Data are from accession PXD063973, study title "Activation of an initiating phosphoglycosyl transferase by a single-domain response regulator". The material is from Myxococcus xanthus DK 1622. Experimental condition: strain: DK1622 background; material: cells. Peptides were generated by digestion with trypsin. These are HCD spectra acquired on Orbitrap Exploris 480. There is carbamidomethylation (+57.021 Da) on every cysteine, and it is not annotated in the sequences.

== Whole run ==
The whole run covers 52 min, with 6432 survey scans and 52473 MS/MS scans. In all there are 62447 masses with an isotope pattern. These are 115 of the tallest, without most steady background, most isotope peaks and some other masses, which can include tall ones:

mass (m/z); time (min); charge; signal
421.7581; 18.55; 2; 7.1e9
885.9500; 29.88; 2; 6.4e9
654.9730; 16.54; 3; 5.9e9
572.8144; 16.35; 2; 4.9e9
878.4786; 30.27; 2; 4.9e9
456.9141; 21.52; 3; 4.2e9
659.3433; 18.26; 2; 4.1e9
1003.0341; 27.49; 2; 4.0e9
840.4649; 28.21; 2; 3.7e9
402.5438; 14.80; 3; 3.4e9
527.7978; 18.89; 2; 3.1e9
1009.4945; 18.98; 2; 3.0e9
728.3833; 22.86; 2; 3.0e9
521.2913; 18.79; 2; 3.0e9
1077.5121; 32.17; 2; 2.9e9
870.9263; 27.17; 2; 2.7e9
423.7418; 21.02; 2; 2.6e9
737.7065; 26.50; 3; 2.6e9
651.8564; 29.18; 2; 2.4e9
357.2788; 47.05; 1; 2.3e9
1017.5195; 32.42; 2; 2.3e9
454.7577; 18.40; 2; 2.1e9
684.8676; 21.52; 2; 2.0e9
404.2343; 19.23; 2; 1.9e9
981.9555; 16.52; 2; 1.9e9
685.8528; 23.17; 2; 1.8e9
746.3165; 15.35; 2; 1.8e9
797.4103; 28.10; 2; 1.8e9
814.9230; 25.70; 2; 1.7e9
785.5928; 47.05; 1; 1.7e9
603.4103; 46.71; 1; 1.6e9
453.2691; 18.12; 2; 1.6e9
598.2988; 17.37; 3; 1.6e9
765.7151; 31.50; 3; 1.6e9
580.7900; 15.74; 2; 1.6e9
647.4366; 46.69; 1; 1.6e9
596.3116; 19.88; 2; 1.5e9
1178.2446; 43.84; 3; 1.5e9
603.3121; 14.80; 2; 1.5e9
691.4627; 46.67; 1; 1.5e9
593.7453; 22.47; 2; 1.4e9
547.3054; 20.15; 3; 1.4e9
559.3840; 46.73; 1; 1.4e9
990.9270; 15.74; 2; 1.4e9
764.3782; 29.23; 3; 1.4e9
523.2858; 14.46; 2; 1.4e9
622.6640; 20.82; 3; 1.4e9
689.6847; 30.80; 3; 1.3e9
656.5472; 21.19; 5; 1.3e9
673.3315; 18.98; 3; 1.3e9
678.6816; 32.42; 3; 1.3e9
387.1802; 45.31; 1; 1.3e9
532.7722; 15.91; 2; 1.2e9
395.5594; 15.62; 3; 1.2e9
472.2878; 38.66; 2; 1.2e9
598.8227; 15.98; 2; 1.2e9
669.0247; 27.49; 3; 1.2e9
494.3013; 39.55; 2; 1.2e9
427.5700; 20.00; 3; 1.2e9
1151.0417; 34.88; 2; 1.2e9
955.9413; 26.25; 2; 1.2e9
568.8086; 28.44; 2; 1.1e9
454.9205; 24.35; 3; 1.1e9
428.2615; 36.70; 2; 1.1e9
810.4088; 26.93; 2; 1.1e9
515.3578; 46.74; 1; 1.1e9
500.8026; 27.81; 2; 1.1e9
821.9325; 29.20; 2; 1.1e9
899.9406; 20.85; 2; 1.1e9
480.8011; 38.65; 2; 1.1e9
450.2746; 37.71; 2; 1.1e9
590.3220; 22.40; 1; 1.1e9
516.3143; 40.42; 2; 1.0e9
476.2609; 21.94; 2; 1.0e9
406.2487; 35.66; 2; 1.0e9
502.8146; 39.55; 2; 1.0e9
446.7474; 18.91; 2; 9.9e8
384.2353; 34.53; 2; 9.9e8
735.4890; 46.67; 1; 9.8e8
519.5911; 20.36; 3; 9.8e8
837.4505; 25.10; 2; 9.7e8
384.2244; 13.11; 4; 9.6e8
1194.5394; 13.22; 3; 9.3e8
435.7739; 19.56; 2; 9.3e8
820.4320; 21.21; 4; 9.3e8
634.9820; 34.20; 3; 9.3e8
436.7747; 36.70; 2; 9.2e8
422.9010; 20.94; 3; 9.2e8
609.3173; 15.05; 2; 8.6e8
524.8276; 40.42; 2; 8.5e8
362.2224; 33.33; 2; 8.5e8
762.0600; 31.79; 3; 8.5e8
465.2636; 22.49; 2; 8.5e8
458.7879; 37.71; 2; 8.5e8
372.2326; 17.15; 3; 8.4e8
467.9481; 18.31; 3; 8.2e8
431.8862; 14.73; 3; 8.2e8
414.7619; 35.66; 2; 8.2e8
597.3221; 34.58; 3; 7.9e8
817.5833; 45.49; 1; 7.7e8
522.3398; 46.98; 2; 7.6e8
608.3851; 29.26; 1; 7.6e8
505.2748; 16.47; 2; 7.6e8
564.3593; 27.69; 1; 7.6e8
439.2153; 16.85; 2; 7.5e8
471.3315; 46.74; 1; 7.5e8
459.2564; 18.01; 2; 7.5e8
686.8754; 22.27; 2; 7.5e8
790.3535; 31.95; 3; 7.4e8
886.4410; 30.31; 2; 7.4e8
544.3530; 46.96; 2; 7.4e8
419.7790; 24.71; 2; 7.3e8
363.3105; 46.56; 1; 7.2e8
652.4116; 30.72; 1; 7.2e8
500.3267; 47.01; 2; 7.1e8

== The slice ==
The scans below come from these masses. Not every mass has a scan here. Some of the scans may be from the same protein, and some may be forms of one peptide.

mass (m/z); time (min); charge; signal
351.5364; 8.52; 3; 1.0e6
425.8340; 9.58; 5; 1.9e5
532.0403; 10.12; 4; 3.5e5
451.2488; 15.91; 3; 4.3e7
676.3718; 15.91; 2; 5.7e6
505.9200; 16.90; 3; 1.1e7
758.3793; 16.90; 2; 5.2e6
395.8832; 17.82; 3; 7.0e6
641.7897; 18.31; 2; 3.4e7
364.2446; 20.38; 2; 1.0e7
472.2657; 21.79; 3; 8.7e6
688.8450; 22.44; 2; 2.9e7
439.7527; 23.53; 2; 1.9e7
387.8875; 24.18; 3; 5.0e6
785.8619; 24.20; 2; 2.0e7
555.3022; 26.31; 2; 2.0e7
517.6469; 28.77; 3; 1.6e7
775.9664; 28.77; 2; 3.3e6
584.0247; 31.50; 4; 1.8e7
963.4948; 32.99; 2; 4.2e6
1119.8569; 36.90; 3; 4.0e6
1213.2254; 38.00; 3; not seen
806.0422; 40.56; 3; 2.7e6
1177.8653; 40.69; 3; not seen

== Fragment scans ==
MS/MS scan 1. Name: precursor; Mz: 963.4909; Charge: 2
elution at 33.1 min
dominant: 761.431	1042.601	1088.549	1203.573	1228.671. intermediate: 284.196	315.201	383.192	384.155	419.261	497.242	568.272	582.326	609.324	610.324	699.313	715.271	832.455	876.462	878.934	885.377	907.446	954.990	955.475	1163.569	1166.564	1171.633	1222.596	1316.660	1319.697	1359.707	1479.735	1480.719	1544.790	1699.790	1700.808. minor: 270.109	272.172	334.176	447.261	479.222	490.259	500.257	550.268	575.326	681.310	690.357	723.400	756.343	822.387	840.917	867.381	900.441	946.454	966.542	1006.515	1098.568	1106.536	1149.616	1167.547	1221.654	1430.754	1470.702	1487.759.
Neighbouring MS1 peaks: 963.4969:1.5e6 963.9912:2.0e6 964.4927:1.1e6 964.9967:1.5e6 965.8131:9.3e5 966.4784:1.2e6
Assignments: 284.196 (b3+), 315.201 (y3-H2O+), 334.176 (internal-IGY), 384.155 (internal-GYY), 447.261 (b4+), 497.242 (internal-IGYY), 582.326 (a5+), 610.324 (b5+), 690.357 (y6+), 723.400 (b6+), 876.462 (y8+), 954.990 (precursor-NH3++), 1088.549 (y10+), 1203.573 (y11+), 1316.660 (y12+), 1479.735 (y13+), 1699.790 (y15+), 1700.808 (y15+ isotope)
Putative IDs:
1. LIGYYLDPDSVELDSVK - 0.99
From: FAD-binding monooxygenase, PheA/TfdB family (MXAN_3533, Q1D6J6)

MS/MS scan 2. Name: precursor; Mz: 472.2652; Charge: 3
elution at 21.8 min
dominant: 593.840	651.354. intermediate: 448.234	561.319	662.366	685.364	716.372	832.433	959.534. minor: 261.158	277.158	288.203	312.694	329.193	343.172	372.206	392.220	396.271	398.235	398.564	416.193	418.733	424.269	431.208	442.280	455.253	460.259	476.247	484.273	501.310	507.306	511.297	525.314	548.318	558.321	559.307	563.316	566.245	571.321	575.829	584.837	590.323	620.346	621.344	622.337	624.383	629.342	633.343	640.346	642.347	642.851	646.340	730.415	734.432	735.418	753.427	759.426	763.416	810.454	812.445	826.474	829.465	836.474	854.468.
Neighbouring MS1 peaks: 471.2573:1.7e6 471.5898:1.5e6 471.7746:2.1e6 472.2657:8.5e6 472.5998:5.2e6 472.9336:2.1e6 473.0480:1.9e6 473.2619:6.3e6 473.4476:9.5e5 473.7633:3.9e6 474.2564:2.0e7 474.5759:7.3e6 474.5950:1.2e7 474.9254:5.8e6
Assignments: 277.158 (b5++), 288.203 (y2+), 343.172 (internal-DAR), 418.733 (b8-H2O++), 424.269 (internal-ARPV), 431.208 (y3-NH3+), 448.234 (y3+), 558.321 (y9++), 561.319 (y4+), 584.837 (y10-H2O++), 593.840 (y10++), 642.347 (y11-H2O++), 642.851 (y11-H2O++ isotope), 651.354 (y11++), 662.366 (y5+), 735.418 (b7-H2O+), 753.427 (b7+), 763.416 (y6+), 826.474 (a8+), 854.468 (b8+), 959.534 (y8+)
Putative IDs:
1. LDARPVTTLCIR - 0.99
From: RNA polymerase-binding protein DksA (MXAN_3200, Q1D7H2)

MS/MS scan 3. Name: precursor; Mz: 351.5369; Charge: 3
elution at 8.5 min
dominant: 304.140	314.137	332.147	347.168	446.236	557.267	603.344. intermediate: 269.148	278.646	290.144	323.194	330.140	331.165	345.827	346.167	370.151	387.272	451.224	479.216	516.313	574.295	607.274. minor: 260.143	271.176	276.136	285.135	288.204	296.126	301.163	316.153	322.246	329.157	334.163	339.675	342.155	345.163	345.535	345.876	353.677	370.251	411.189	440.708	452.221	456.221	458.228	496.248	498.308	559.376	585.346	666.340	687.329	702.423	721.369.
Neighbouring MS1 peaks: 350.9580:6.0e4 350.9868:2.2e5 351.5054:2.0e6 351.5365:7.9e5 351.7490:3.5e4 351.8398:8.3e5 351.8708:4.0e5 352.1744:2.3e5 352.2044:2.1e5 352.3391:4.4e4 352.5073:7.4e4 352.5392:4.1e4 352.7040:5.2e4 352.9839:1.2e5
Assignments: 260.143 (b5-H2O++), 269.148 (b5++), 271.176 (y2-NH3+), 288.204 (y2+), 323.194 (a3+), 334.163 (b3-NH3+), 345.535 (precursor-H2O+++), 370.251 (y3-NH3+), 387.272 (y3+), 498.308 (y4-H2O+), 516.313 (y4+), 585.346 (y5-H2O+), 603.344 (y5+), 666.340 (b6+), 702.423 (y6+)
Putative IDs:
1. RGHVSEVIR - 0.99
From: FAD-binding monooxygenase, PheA/TfdB family (MXAN_3533, Q1D6J6)

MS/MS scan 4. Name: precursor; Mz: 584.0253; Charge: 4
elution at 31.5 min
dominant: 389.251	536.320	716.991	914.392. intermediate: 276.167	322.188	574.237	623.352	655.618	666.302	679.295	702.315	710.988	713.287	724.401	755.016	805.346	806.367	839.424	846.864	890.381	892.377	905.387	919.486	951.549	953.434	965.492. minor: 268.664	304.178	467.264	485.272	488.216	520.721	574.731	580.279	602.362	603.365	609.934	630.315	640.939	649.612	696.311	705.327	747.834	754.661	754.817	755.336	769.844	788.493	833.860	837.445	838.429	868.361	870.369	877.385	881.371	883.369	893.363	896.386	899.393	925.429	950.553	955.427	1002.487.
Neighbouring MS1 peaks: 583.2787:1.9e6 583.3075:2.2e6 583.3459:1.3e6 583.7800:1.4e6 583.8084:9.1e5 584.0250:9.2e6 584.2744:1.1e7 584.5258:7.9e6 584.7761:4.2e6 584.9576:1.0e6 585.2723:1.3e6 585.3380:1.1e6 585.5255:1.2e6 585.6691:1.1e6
Assignments: no ion series assigned
Putative IDs: no peptide assigned

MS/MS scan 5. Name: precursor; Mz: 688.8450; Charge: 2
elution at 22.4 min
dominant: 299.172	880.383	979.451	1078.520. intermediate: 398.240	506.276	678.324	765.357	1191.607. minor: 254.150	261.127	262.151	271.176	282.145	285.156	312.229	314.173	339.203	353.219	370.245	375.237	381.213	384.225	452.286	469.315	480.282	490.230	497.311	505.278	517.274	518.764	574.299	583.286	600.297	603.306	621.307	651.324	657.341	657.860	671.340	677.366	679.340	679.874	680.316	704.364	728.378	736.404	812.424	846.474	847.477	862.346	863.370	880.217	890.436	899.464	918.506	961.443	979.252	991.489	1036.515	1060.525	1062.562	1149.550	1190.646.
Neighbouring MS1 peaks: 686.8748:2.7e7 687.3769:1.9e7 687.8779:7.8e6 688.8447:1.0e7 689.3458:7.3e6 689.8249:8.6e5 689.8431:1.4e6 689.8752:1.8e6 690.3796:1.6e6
Assignments: 262.151 (y2+), 271.176 (a3+), 282.145 (b3-NH3+), 299.172 (b3+), 312.229 (internal-IVV), 314.173 (internal-VVD), 370.245 (a4+), 375.237 (y3+), 381.213 (b4-NH3+), 398.240 (b4+), 469.315 (a5+), 480.282 (b5-NH3+), 490.230 (y9++), 497.311 (b5+), 506.276 (y4+), 621.307 (y5+), 651.324 (y12-H2O++), 678.324 (y6+), 765.357 (y7+), 880.383 (y8+), 961.443 (y9-H2O+), 979.451 (y9+), 1078.520 (y10+), 1191.607 (y11+)
Putative IDs:
1. GQIVVDSGDMLSR - 0.99
From: 2-oxoglutarate-dependent ethylene/succinate-forming enzyme (MXAN_1466, Q1DCA0)

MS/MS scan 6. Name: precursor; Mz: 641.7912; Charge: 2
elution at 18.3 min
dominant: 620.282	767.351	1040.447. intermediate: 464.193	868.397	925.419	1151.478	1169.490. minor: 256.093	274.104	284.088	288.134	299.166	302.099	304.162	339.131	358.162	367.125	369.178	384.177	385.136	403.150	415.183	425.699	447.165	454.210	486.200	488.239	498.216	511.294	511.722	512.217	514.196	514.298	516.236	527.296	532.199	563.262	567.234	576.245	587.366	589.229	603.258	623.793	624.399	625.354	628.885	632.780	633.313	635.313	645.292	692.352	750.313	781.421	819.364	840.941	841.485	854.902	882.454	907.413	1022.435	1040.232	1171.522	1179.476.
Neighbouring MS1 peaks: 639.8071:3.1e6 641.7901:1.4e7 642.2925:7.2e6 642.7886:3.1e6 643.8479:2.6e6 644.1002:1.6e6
Assignments: 256.093 (internal-DGT-H2O), 274.104 (internal-DGT), 284.088 (internal-EDG-H2O), 302.099 (internal-EDG), 304.162 (y2+), 358.162 (b3+), 384.177 (y6++), 415.183 (b4+), 425.699 (y7-H2O++), 447.165 (y3-NH3+), 454.210 (y8-H2O++), 464.193 (y3+), 488.239 (a5+), 498.216 (b5-H2O+), 511.722 (y9-H2O++), 512.217 (y9-NH3++), 516.236 (b5+), 563.262 (y4+), 576.245 (y10-H2O++), 603.258 (y5-NH3+), 620.282 (y5+), 632.780 (precursor-H2O++), 645.292 (b6-H2O+), 767.351 (y6+), 868.397 (y7+), 907.413 (y8-H2O+), 925.419 (y8+), 1022.435 (y9-H2O+), 1040.447 (y9+), 1151.478 (y10-H2O+), 1169.490 (y10+)
Putative IDs:
1. IEDGTFGVCER - 0.99
From: RNA polymerase-binding protein DksA (MXAN_3200, Q1D7H2)

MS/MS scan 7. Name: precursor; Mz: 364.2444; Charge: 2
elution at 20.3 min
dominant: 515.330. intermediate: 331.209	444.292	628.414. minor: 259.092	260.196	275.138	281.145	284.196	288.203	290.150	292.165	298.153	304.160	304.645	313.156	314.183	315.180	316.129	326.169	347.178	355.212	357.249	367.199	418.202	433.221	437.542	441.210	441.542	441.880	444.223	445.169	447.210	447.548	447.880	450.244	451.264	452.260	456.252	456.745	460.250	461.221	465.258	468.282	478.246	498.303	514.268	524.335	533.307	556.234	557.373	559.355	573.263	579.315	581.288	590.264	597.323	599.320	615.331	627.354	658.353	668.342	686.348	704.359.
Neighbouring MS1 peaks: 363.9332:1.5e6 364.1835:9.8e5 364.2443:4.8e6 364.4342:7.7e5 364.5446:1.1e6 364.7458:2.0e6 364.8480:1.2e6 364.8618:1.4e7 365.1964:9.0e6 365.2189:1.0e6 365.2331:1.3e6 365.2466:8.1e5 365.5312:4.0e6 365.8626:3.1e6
Assignments: 284.196 (b3+), 314.183 (y3-NH3+), 331.209 (y3+), 444.292 (y4+), 498.303 (y5-NH3+), 515.330 (y5+), 628.414 (y6+)
Putative IDs:
1. VLAIGVR - 0.75
2. other - 0.25
From: Transcriptional regulator CarD (carD, Q1D0R2), if the peptide is right

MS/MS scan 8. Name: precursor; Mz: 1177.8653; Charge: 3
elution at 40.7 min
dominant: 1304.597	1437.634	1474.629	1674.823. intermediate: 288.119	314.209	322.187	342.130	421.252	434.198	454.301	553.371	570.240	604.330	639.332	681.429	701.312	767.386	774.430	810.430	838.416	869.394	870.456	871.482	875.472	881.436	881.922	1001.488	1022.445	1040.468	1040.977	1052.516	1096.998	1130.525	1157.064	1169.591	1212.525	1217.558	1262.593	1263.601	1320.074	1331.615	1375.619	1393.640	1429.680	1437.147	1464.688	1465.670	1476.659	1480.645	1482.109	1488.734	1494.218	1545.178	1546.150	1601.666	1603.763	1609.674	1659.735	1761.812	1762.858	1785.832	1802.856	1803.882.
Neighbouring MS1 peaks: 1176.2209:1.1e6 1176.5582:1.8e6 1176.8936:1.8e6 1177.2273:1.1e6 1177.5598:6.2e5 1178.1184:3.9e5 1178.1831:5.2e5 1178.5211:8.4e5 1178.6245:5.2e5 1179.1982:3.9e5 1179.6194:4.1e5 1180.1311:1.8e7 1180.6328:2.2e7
Assignments: 314.209 (b3+), 322.187 (y2+), 421.252 (y3+), 639.332 (y5+), 767.386 (y6+), 838.416 (y7+), 1001.488 (y8+), 1040.468 (y18++), 1040.977 (y18++ isotope), 1096.998 (y19++), 1130.525 (y9+), 1217.558 (y10+), 1304.597 (y11+), 1320.074 (y23++), 1375.619 (y12+), 1437.147 (y25++), 1480.645 (y26++), 1488.734 (y13+), 1545.178 (y27++), 1603.763 (y14+), 1609.674 (y28++)
Putative IDs:
1. TLVEESSFDTDDLPDEIDLASSEYAQSMVFR + a sodium ion in place of a proton (+21.982 Da) (site open) - 0.90
From: RNA polymerase-binding protein DksA (MXAN_3200, Q1D7H2)

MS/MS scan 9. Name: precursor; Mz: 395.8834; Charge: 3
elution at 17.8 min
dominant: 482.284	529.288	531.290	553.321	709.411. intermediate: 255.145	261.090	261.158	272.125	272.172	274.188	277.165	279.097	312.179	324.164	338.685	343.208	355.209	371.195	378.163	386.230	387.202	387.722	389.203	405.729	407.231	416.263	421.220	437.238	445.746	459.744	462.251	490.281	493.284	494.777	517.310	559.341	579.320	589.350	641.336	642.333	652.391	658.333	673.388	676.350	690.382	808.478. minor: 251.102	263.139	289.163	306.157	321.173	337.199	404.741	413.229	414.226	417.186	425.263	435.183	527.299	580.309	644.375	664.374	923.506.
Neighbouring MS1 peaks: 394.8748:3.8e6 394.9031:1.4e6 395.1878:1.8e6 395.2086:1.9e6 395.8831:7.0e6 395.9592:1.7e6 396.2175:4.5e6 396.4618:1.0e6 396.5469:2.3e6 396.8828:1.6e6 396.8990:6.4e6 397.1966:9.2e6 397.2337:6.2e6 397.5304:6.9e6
Assignments: 263.139 (b2+), 272.125 (internal-DVG), 277.165 (y5++), 312.179 (y2+), 355.209 (y7++), 371.195 (internal-DVGV), 378.163 (b3+), 404.741 (y8++), 425.263 (y3+), 482.284 (y4+), 553.321 (y5+), 652.391 (y6+), 709.411 (y7+), 808.478 (y8+), 923.506 (y9+)
Putative IDs:
1. VYDVGVAGIHR - 0.99
From: Circadian phase modifier CpmA-like protein (MXAN_6690, Q1CXR6)

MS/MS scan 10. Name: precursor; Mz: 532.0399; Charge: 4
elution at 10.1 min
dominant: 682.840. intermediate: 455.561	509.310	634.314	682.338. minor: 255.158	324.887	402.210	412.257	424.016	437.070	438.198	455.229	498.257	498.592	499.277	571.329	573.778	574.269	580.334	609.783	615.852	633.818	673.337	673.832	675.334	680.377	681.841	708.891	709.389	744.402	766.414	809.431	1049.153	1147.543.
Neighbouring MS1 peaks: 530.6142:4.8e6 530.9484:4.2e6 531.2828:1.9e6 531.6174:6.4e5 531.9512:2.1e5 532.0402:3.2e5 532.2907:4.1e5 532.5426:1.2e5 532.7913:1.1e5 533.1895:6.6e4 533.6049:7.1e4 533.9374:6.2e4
Assignments: 255.158 (y5++), 412.257 (y4+), 498.257 (y15+++), 498.592 (y15+++ isotope), 509.310 (y5+), 571.329 (b11-H2O++), 580.334 (b11++), 615.852 (b12++), 634.314 (y13++), 673.832 (y14-H2O++), 680.377 (b13++), 682.840 (y14++), 708.891 (b14++), 709.389 (y7+), 744.402 (b15++), 766.414 (y8+)
Putative IDs:
1. GRPPKPKPEATAEGAEPPAPK - 0.99
From: Transcriptional regulator CarD (carD, Q1D0R2)

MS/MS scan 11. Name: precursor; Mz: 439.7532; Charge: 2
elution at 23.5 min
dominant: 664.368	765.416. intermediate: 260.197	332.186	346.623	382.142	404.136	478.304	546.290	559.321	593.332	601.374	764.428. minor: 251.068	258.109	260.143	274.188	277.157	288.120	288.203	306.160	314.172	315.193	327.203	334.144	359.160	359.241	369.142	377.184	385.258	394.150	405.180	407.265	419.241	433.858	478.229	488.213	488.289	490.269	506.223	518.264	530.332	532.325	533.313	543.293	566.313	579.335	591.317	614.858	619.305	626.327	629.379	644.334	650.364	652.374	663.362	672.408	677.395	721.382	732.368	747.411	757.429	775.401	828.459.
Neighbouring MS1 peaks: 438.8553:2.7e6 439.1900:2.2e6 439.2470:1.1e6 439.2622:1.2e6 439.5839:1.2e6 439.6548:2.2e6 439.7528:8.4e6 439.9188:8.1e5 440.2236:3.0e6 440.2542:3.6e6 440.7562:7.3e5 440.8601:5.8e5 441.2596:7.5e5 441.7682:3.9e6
Assignments: 258.109 (internal-ADA), 260.197 (y2+), 288.120 (internal-TAD), 359.160 (internal-TADA), 405.180 (internal-ADAF), 407.265 (y3+), 478.304 (y4+), 591.317 (a6+), 593.332 (y5+), 619.305 (b6+), 664.368 (y6+), 747.411 (y7-H2O+), 765.416 (y7+)
Putative IDs:
1. ITADAFLK - 0.99
From: 2-oxoglutarate-dependent ethylene/succinate-forming enzyme (MXAN_1466, Q1DCA0)

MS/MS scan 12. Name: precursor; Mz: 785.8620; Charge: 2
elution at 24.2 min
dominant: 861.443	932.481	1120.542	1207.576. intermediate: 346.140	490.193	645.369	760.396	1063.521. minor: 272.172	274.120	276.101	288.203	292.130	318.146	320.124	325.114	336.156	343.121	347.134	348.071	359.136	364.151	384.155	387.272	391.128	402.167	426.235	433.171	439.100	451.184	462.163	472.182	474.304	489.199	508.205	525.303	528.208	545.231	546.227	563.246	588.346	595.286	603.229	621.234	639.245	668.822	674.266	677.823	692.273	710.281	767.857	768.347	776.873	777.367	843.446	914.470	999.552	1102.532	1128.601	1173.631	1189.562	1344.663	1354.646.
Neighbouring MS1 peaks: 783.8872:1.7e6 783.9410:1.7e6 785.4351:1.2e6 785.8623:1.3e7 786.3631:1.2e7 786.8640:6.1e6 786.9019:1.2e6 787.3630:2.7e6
Assignments: 274.120 (internal-FSG-H2O), 276.101 (internal-SGM), 288.203 (y2+), 292.130 (internal-FSG), 336.156 (a3+), 346.140 (b3-H2O+), 364.151 (b3+), 387.272 (y3+), 433.171 (b4-H2O+), 451.184 (b4+), 474.304 (y4+), 490.193 (b5-H2O+), 508.205 (b5+), 588.346 (y5+), 595.286 (y12-H2O++), 621.234 (b6-H2O+), 639.245 (b6+), 645.369 (y6+), 668.822 (y13-H2O++), 677.823 (y13++), 692.273 (b7-H2O+), 710.281 (b7+), 760.396 (y7+), 861.443 (y8+), 914.470 (y9-H2O+), 932.481 (y9+), 1063.521 (y10+), 1102.532 (y11-H2O+), 1120.542 (y11+), 1189.562 (y12-H2O+), 1207.576 (y12+), 1354.646 (y13+)
Putative IDs:
1. DTFSGMATDGNSVLR - 0.99
From: 2-oxoglutarate-dependent ethylene/succinate-forming enzyme (MXAN_1466, Q1DCA0)

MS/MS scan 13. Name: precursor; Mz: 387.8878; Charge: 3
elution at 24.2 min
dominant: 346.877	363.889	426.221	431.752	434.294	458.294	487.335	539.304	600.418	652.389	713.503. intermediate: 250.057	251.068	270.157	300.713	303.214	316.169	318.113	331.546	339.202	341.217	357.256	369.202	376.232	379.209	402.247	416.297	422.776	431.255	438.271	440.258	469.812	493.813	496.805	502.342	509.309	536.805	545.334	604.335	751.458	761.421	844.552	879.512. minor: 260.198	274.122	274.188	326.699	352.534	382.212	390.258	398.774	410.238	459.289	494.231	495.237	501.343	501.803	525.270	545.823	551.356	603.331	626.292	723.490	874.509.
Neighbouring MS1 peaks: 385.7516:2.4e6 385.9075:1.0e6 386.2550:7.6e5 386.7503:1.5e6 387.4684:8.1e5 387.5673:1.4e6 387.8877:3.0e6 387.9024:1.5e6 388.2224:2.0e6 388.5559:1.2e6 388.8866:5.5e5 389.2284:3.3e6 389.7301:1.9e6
Assignments: no ion series assigned
Putative IDs: no confident match
A peptide near this m/z would explain some peaks: APLQVLLGHGR, 3+, precursor 387.57. Ions: 369.202 (y3+), 410.238 (b4+), 426.221 (y4+), 509.309 (b5+), 539.304 (y5+), 652.389 (y6+), 751.458 (y7+), 879.512 (y8+)

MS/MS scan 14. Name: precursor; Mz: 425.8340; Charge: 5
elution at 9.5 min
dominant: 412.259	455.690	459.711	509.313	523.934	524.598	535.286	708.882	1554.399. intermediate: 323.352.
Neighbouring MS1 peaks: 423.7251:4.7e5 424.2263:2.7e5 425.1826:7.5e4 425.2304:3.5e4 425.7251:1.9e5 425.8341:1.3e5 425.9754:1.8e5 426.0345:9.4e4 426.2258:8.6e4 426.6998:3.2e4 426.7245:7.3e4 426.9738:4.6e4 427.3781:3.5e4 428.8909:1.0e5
Same neutral mass as scan 10, in a different charge state. The peaks in common include that scan's b14++, y4+ and y5+.
Assignments: 412.259 (y4+), 509.313 (y5+), 708.882 (b14++)
Putative IDs:
1. GRPPKPKPEATAEGAEPPAPK - 0.60
2. other - 0.40
From: Transcriptional regulator CarD (carD, Q1D0R2), if the peptide is right

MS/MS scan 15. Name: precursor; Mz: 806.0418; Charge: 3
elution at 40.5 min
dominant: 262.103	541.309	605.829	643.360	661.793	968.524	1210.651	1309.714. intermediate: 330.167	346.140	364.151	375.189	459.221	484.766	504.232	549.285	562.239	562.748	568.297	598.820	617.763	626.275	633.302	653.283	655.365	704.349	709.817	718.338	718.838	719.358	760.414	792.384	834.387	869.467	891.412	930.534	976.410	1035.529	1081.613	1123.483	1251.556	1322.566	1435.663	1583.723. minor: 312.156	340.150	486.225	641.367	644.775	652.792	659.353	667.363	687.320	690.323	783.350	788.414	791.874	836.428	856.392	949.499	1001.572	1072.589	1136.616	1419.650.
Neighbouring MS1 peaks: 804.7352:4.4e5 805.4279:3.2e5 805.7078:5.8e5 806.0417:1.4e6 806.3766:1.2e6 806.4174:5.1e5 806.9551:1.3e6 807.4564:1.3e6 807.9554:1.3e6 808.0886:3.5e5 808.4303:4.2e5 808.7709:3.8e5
Assignments: no ion series assigned
Putative IDs: not identified
A peptide near this m/z would explain some peaks: LREMIPEVLEVVSV, 2+, precursor 806.95. Ions: 643.360 (b5+), 968.524 (b8+), 1081.613 (b9+), 1210.651 (b10+), 1309.714 (b11+)

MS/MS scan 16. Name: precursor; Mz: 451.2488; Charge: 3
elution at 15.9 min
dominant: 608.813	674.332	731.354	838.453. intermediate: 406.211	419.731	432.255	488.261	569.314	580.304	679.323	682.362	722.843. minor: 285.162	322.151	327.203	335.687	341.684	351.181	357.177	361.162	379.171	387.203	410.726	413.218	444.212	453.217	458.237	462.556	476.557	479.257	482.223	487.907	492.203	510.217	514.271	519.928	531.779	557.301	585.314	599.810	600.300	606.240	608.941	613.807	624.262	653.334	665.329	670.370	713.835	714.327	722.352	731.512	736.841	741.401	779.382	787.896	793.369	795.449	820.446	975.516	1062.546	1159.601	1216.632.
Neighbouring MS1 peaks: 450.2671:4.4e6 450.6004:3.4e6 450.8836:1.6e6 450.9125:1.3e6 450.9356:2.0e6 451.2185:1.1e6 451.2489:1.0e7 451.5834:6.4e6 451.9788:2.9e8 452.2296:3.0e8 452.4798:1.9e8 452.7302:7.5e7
Assignments: 341.684 (y6++), 357.177 (internal-NEI), 413.218 (y3+), 444.212 (b4+), 514.271 (y4+), 557.301 (b5+), 580.304 (b11-H2O++), 585.314 (y5+), 665.329 (y6-NH3+), 670.370 (b6+), 682.362 (y6+), 795.449 (y7+), 820.446 (b8-H2O+), 838.453 (b8+), 1159.601 (b11-H2O+)
Putative IDs:
1. VTNEIIPATTHR - 0.99
From: 2-oxoglutarate-dependent ethylene/succinate-forming enzyme (MXAN_1466, Q1DCA0)
Looks chimeric with: MVINMGPSHPATHGTVR, 4+, precursor 451.98. Ions: 432.255 (y4+), 569.314 (y5+), 741.401 (y7+), 975.516 (y9+), 1062.546 (y10+)

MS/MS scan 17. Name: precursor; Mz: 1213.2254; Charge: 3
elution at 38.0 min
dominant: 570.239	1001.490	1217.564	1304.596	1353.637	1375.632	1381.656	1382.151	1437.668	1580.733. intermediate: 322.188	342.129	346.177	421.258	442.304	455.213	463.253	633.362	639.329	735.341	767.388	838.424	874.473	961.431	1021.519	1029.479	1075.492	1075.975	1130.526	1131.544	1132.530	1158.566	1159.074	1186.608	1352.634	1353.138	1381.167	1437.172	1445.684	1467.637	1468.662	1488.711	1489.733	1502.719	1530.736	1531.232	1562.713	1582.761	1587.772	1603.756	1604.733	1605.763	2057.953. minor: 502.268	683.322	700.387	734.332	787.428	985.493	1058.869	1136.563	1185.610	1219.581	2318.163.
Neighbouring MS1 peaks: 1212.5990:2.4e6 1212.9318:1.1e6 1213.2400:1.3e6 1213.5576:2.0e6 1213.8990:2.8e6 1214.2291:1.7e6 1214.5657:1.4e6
Compared with scan 8, this peptide measures about 106.08 Da heavier. The peaks in common include scan 8's y7+, y8+, y9+, y10+, y11+, y12+, y13+ and y14+.
Assignments: 322.188 (y2+), 342.129 (internal-PDE), 421.258 (y3+), 442.304 (b4+), 455.213 (internal-LPDE), 502.268 (b9-H2O++), 570.239 (internal-PDEID), 639.329 (y5+), 683.322 (internal-PDEIDL), 700.387 (b6+), 734.332 (b13++), 767.388 (y6+), 787.428 (b7+), 838.424 (y7+), 961.431 (b17++), 1001.490 (y8+), 1021.519 (b9+), 1029.479 (y18++), 1075.492 (b19++), 1130.526 (y9+), 1136.563 (b10+), 1217.564 (y10+), 1219.581 (b11-H2O+), 1304.596 (y11+), 1352.634 (b12+), 1375.632 (y12+), 1467.637 (b13+), 1488.711 (y13+), 1562.713 (b14-H2O+), 1580.733 (b14+), 1603.756 (y14+), 2057.953 (y18+)
Putative IDs:
1. KTLVEESSFDTDDLPDEIDLASSEYAQSMVFR - 0.99
From: RNA polymerase-binding protein DksA (MXAN_3200, Q1D7H2)

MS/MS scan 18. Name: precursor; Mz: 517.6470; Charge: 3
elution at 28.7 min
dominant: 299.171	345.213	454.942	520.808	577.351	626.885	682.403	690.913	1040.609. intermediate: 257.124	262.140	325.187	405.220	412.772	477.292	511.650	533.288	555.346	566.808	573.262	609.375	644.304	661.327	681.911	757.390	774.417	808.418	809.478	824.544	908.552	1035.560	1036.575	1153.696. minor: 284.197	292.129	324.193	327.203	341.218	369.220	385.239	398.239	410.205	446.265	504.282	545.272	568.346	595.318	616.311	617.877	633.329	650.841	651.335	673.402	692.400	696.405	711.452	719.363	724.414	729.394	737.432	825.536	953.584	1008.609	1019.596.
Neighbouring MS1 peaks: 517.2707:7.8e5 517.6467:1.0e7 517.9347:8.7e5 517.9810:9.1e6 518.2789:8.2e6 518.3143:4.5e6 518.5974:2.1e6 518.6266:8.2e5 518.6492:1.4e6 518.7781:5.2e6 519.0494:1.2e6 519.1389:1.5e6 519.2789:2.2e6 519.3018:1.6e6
Assignments: 299.171 (b3+), 327.203 (y3-H2O+), 341.218 (internal-LQV), 345.213 (y3+), 398.239 (b4+), 412.772 (y7++), 477.292 (y8++), 520.808 (y9++), 555.346 (y5+), 568.346 (y10-H2O++), 577.351 (y10++), 617.877 (y11-H2O++), 626.885 (y11++), 681.911 (y12-H2O++), 682.403 (y12-NH3++), 690.913 (y12++), 711.452 (y6+), 953.584 (y8+), 1040.609 (y9+), 1153.696 (y10+)
Putative IDs:
1. GLQVLSELRPLPTK - 0.99
From: Transcriptional regulator CarD (carD, Q1D0R2)

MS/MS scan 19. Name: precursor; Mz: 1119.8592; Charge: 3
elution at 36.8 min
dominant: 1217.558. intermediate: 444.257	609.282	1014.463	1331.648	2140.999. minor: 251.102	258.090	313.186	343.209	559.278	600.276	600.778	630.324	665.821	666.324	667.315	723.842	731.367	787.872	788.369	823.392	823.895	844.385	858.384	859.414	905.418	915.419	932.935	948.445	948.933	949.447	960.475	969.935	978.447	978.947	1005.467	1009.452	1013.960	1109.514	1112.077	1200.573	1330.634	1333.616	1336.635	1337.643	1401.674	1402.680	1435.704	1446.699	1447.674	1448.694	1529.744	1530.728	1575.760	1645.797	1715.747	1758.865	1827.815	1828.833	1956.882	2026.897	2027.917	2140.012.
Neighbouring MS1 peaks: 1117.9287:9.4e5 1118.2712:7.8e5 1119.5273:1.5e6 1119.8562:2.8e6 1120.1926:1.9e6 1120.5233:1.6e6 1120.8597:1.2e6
Assignments: 251.102 (b2+), 258.090 (internal-PC), 313.186 (internal-LQA), 343.209 (y3+), 444.257 (y4+), 559.278 (y5+), 600.276 (y11-H2O++), 600.778 (y11-NH3++), 609.282 (y11++), 630.324 (y6+), 665.821 (y12++), 666.324 (y12++ isotope), 731.367 (y7+), 859.414 (y8+), 905.418 (b15-H2O++), 960.475 (y9+), 969.935 (b16-NH3++), 978.447 (b16++), 978.947 (b16++ isotope), 1005.467 (b17-NH3++), 1009.452 (b8+), 1013.960 (b17++), 1014.463 (b17++ isotope), 1217.558 (y11+), 1330.634 (y12+), 1331.648 (y12+ isotope), 1401.674 (y13+), 1402.680 (y13+ isotope), 1529.744 (y14+), 1827.815 (b15+), 1828.833 (b15+ isotope), 2026.897 (b17+), 2027.917 (b17+ isotope), 2140.012 (b18+), 2140.999 (b18+ isotope)
Putative IDs:
1. YSMPFFVHPYADCVLQALPCTQTADTPAR as its M+1 isotope - 0.90
From: 2-oxoglutarate-dependent ethylene/succinate-forming enzyme (MXAN_1466, Q1DCA0)

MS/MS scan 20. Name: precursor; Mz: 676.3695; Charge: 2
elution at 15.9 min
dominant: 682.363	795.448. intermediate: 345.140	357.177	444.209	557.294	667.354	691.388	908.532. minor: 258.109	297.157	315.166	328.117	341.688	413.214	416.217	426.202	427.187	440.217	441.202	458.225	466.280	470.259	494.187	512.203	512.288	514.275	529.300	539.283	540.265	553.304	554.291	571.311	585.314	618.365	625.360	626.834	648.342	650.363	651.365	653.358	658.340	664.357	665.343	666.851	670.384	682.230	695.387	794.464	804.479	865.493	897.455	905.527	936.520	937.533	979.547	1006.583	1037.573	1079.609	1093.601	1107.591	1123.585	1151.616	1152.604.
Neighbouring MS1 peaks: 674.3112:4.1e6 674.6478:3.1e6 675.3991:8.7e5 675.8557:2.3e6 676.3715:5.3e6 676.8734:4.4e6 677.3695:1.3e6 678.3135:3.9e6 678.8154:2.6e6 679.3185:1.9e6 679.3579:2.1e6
The same neutral mass as scan 16, at another charge and at about the same time. Shared peaks include scan 16's b4+, b5+, b6+, y4+, y5+, y6+, y6++ and y7+.
Assignments: 297.157 (b3-H2O+), 315.166 (b3+), 341.688 (y6++), 345.140 (internal-TNE), 357.177 (internal-NEI), 416.217 (a4+), 426.202 (b4-H2O+), 427.187 (b4-NH3+), 444.209 (b4+), 458.225 (internal-TNEI), 470.259 (internal-NEII), 514.275 (y4+), 529.300 (a5+), 539.283 (b5-H2O+), 540.265 (b5-NH3+), 557.294 (b5+), 585.314 (y5+), 626.834 (y11++), 653.358 (b6-NH3+), 664.357 (y6-H2O+), 665.343 (y6-NH3+), 670.384 (b6+), 682.363 (y6+), 795.448 (y7+), 908.532 (y8+), 1037.573 (y9+), 1151.616 (y10+)
Putative IDs:
1. VTNEIIPATTHR - 0.99
From: 2-oxoglutarate-dependent ethylene/succinate-forming enzyme (MXAN_1466, Q1DCA0)

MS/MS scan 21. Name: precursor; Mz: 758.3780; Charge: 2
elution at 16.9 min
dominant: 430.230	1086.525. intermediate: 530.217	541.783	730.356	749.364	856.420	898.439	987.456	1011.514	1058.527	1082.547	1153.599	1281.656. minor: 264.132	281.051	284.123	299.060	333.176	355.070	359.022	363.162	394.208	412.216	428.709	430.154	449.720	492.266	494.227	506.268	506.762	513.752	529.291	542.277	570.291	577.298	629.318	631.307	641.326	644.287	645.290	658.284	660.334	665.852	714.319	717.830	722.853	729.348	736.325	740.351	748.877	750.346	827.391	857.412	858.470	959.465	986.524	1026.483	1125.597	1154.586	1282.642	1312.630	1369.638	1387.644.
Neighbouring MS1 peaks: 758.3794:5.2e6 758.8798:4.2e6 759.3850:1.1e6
Assignments: 284.123 (internal-PEG), 333.176 (y3+), 412.216 (y4-H2O+), 428.709 (b8++), 430.230 (y4+), 494.227 (b9++), 529.291 (y5+), 530.217 (b4+), 542.277 (y11-H2O++), 658.284 (b6+), 660.334 (y6+), 749.364 (precursor-H2O++), 856.420 (b8+), 858.470 (y8+), 959.465 (a9+), 986.524 (y10+), 987.456 (b9+), 1058.527 (a10+), 1086.525 (b10+), 1312.630 (b12+), 1369.638 (b13+)
Putative IDs:
1. REEDGAVVMVPEGK - 0.99
From: Transcriptional regulator CarD (carD, Q1D0R2)

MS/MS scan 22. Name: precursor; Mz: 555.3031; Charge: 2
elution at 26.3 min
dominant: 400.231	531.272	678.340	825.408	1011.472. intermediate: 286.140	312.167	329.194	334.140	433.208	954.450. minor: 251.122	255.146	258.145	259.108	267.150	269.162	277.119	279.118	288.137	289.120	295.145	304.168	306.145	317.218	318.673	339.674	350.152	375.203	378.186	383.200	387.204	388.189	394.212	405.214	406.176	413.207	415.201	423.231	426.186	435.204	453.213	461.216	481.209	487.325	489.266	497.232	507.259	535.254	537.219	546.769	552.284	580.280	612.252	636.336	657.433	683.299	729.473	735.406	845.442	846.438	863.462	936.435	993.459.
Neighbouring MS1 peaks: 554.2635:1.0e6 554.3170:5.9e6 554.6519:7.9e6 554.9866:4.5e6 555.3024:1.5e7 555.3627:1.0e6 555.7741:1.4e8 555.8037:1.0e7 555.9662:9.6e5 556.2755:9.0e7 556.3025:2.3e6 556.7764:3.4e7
Assignments: 317.218 (y3+), 318.673 (y6++), 375.203 (b3+), 423.231 (y8-H2O++), 489.266 (y5+), 636.336 (y6+), 735.406 (y7+), 846.438 (y8-NH3+), 863.462 (y8+)
Putative IDs:
1. FVQVFGDGIK - 0.90
From: 2-oxoglutarate-dependent ethylene/succinate-forming enzyme (MXAN_1466, Q1DCA0)
Looks chimeric with: VGEFFMAPGR, 2+, precursor 555.77. Ions: 286.140 (b3+), 329.194 (y3+), 400.231 (y4+), 433.208 (b4+), 531.272 (y5+), 580.280 (b5+), 678.340 (y6+), 825.408 (y7+), 936.435 (b9+), 954.450 (y8+), 1011.472 (y9+)

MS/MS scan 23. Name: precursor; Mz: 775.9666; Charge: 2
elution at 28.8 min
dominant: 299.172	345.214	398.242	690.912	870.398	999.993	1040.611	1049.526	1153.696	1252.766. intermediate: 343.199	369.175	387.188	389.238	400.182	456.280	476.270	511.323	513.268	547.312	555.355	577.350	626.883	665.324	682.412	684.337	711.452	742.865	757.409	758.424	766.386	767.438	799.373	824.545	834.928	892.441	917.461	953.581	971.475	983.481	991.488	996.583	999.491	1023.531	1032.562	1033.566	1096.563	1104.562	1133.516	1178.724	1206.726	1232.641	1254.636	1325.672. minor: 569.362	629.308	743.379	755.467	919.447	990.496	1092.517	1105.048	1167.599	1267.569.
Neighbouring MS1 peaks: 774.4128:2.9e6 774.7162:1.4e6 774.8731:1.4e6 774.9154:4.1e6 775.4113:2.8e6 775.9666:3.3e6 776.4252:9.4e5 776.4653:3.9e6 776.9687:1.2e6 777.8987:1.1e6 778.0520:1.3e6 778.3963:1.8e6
The same neutral mass as scan 18, in a different charge state and at about the same time. The peaks in common include scan 18's y5+, y6+, y8+, y9+, y10+, y10++, y11++ and y12++.
Assignments: 299.172 (b3+), 345.214 (y3+), 398.242 (b4+), 511.323 (b5+), 555.355 (y5+), 577.350 (y10++), 626.883 (y11++), 682.412 (y12-NH3++), 690.912 (y12++), 711.452 (y6+), 824.545 (y7+), 953.581 (y8+), 996.583 (b9+), 1040.611 (y9+), 1153.696 (y10+), 1178.724 (a11+), 1206.726 (b11+), 1252.766 (y11+)
Putative IDs:
1. GLQVLSELRPLPTK - 0.99
From: Transcriptional regulator CarD (carD, Q1D0R2)

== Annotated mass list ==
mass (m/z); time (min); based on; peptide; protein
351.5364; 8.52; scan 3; RGHVSEVIR; FAD-binding monooxygenase, PheA/TfdB family (Q1D6J6)
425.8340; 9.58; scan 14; GRPPKPKPEATAEGAEPPAPK (uncertain); carD, if the peptide is right
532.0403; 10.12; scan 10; GRPPKPKPEATAEGAEPPAPK; carD
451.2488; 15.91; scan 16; VTNEIIPATTHR; 2-oxoglutarate-dependent ethylene/succinate-forming enzyme (Q1DCA0)
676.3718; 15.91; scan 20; VTNEIIPATTHR; 2-oxoglutarate-dependent ethylene/succinate-forming enzyme (Q1DCA0)
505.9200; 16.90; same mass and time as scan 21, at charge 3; REEDGAVVMVPEGK; carD
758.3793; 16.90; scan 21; REEDGAVVMVPEGK; carD
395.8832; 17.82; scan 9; VYDVGVAGIHR; Circadian phase modifier CpmA-like protein (Q1CXR6)
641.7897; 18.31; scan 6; IEDGTFGVCER; RNA polymerase-binding protein DksA (Q1D7H2)
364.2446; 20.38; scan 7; VLAIGVR (uncertain); carD, if the peptide is right
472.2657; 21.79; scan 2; LDARPVTTLCIR; RNA polymerase-binding protein DksA (Q1D7H2)
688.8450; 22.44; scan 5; GQIVVDSGDMLSR; 2-oxoglutarate-dependent ethylene/succinate-forming enzyme (Q1DCA0)
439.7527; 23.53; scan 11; ITADAFLK; 2-oxoglutarate-dependent ethylene/succinate-forming enzyme (Q1DCA0)
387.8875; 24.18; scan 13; unknown; -
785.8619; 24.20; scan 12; DTFSGMATDGNSVLR; 2-oxoglutarate-dependent ethylene/succinate-forming enzyme (Q1DCA0)
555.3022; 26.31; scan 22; FVQVFGDGIK; 2-oxoglutarate-dependent ethylene/succinate-forming enzyme (Q1DCA0)
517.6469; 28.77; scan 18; GLQVLSELRPLPTK; carD
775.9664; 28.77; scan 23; GLQVLSELRPLPTK; carD
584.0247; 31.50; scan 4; unknown; -
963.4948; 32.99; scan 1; LIGYYLDPDSVELDSVK; FAD-binding monooxygenase, PheA/TfdB family (Q1D6J6)
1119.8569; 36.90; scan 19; YSMPFFVHPYADCVLQALPCTQTADTPAR as its M+1 isotope; 2-oxoglutarate-dependent ethylene/succinate-forming enzyme (Q1DCA0)
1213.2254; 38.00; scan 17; KTLVEESSFDTDDLPDEIDLASSEYAQSMVFR; RNA polymerase-binding protein DksA (Q1D7H2)
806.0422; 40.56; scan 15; unknown; -
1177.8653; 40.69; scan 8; TLVEESSFDTDDLPDEIDLASSEYAQSMVFR, carrying a sodium ion in place of a proton (+21.982 Da) at an undetermined site; RNA polymerase-binding protein DksA (Q1D7H2)

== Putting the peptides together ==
- Scans 1 and 3: 2 peptides of FAD-binding monooxygenase, PheA/TfdB family (MXAN_3533, Q1D6J6). These scans cover residues 249-265 and 335-343 of its 541 residues.
- Scans 2, 6, 8 and 17: 4 peptides of RNA polymerase-binding protein DksA (MXAN_3200, Q1D7H2). These scans cover residues 26-57, 76-86 and 96-107 of its 120 residues.
- Scans 5, 11, 12, 16, 19, 20 and 22: 6 peptides of 2-oxoglutarate-dependent ethylene/succinate-forming enzyme (MXAN_1466, Q1DCA0). These scans cover residues 27-36, 164-178, 233-257, 271-299 and 303-310 of its 320 residues.
- Scans 10, 18, 21 and 23: 3 peptides of Transcriptional regulator CarD (carD, Q1D0R2). These scans cover residues 46-59, 117-130 and 259-279 of its 316 residues. Scans 7 and 14 may belong here too.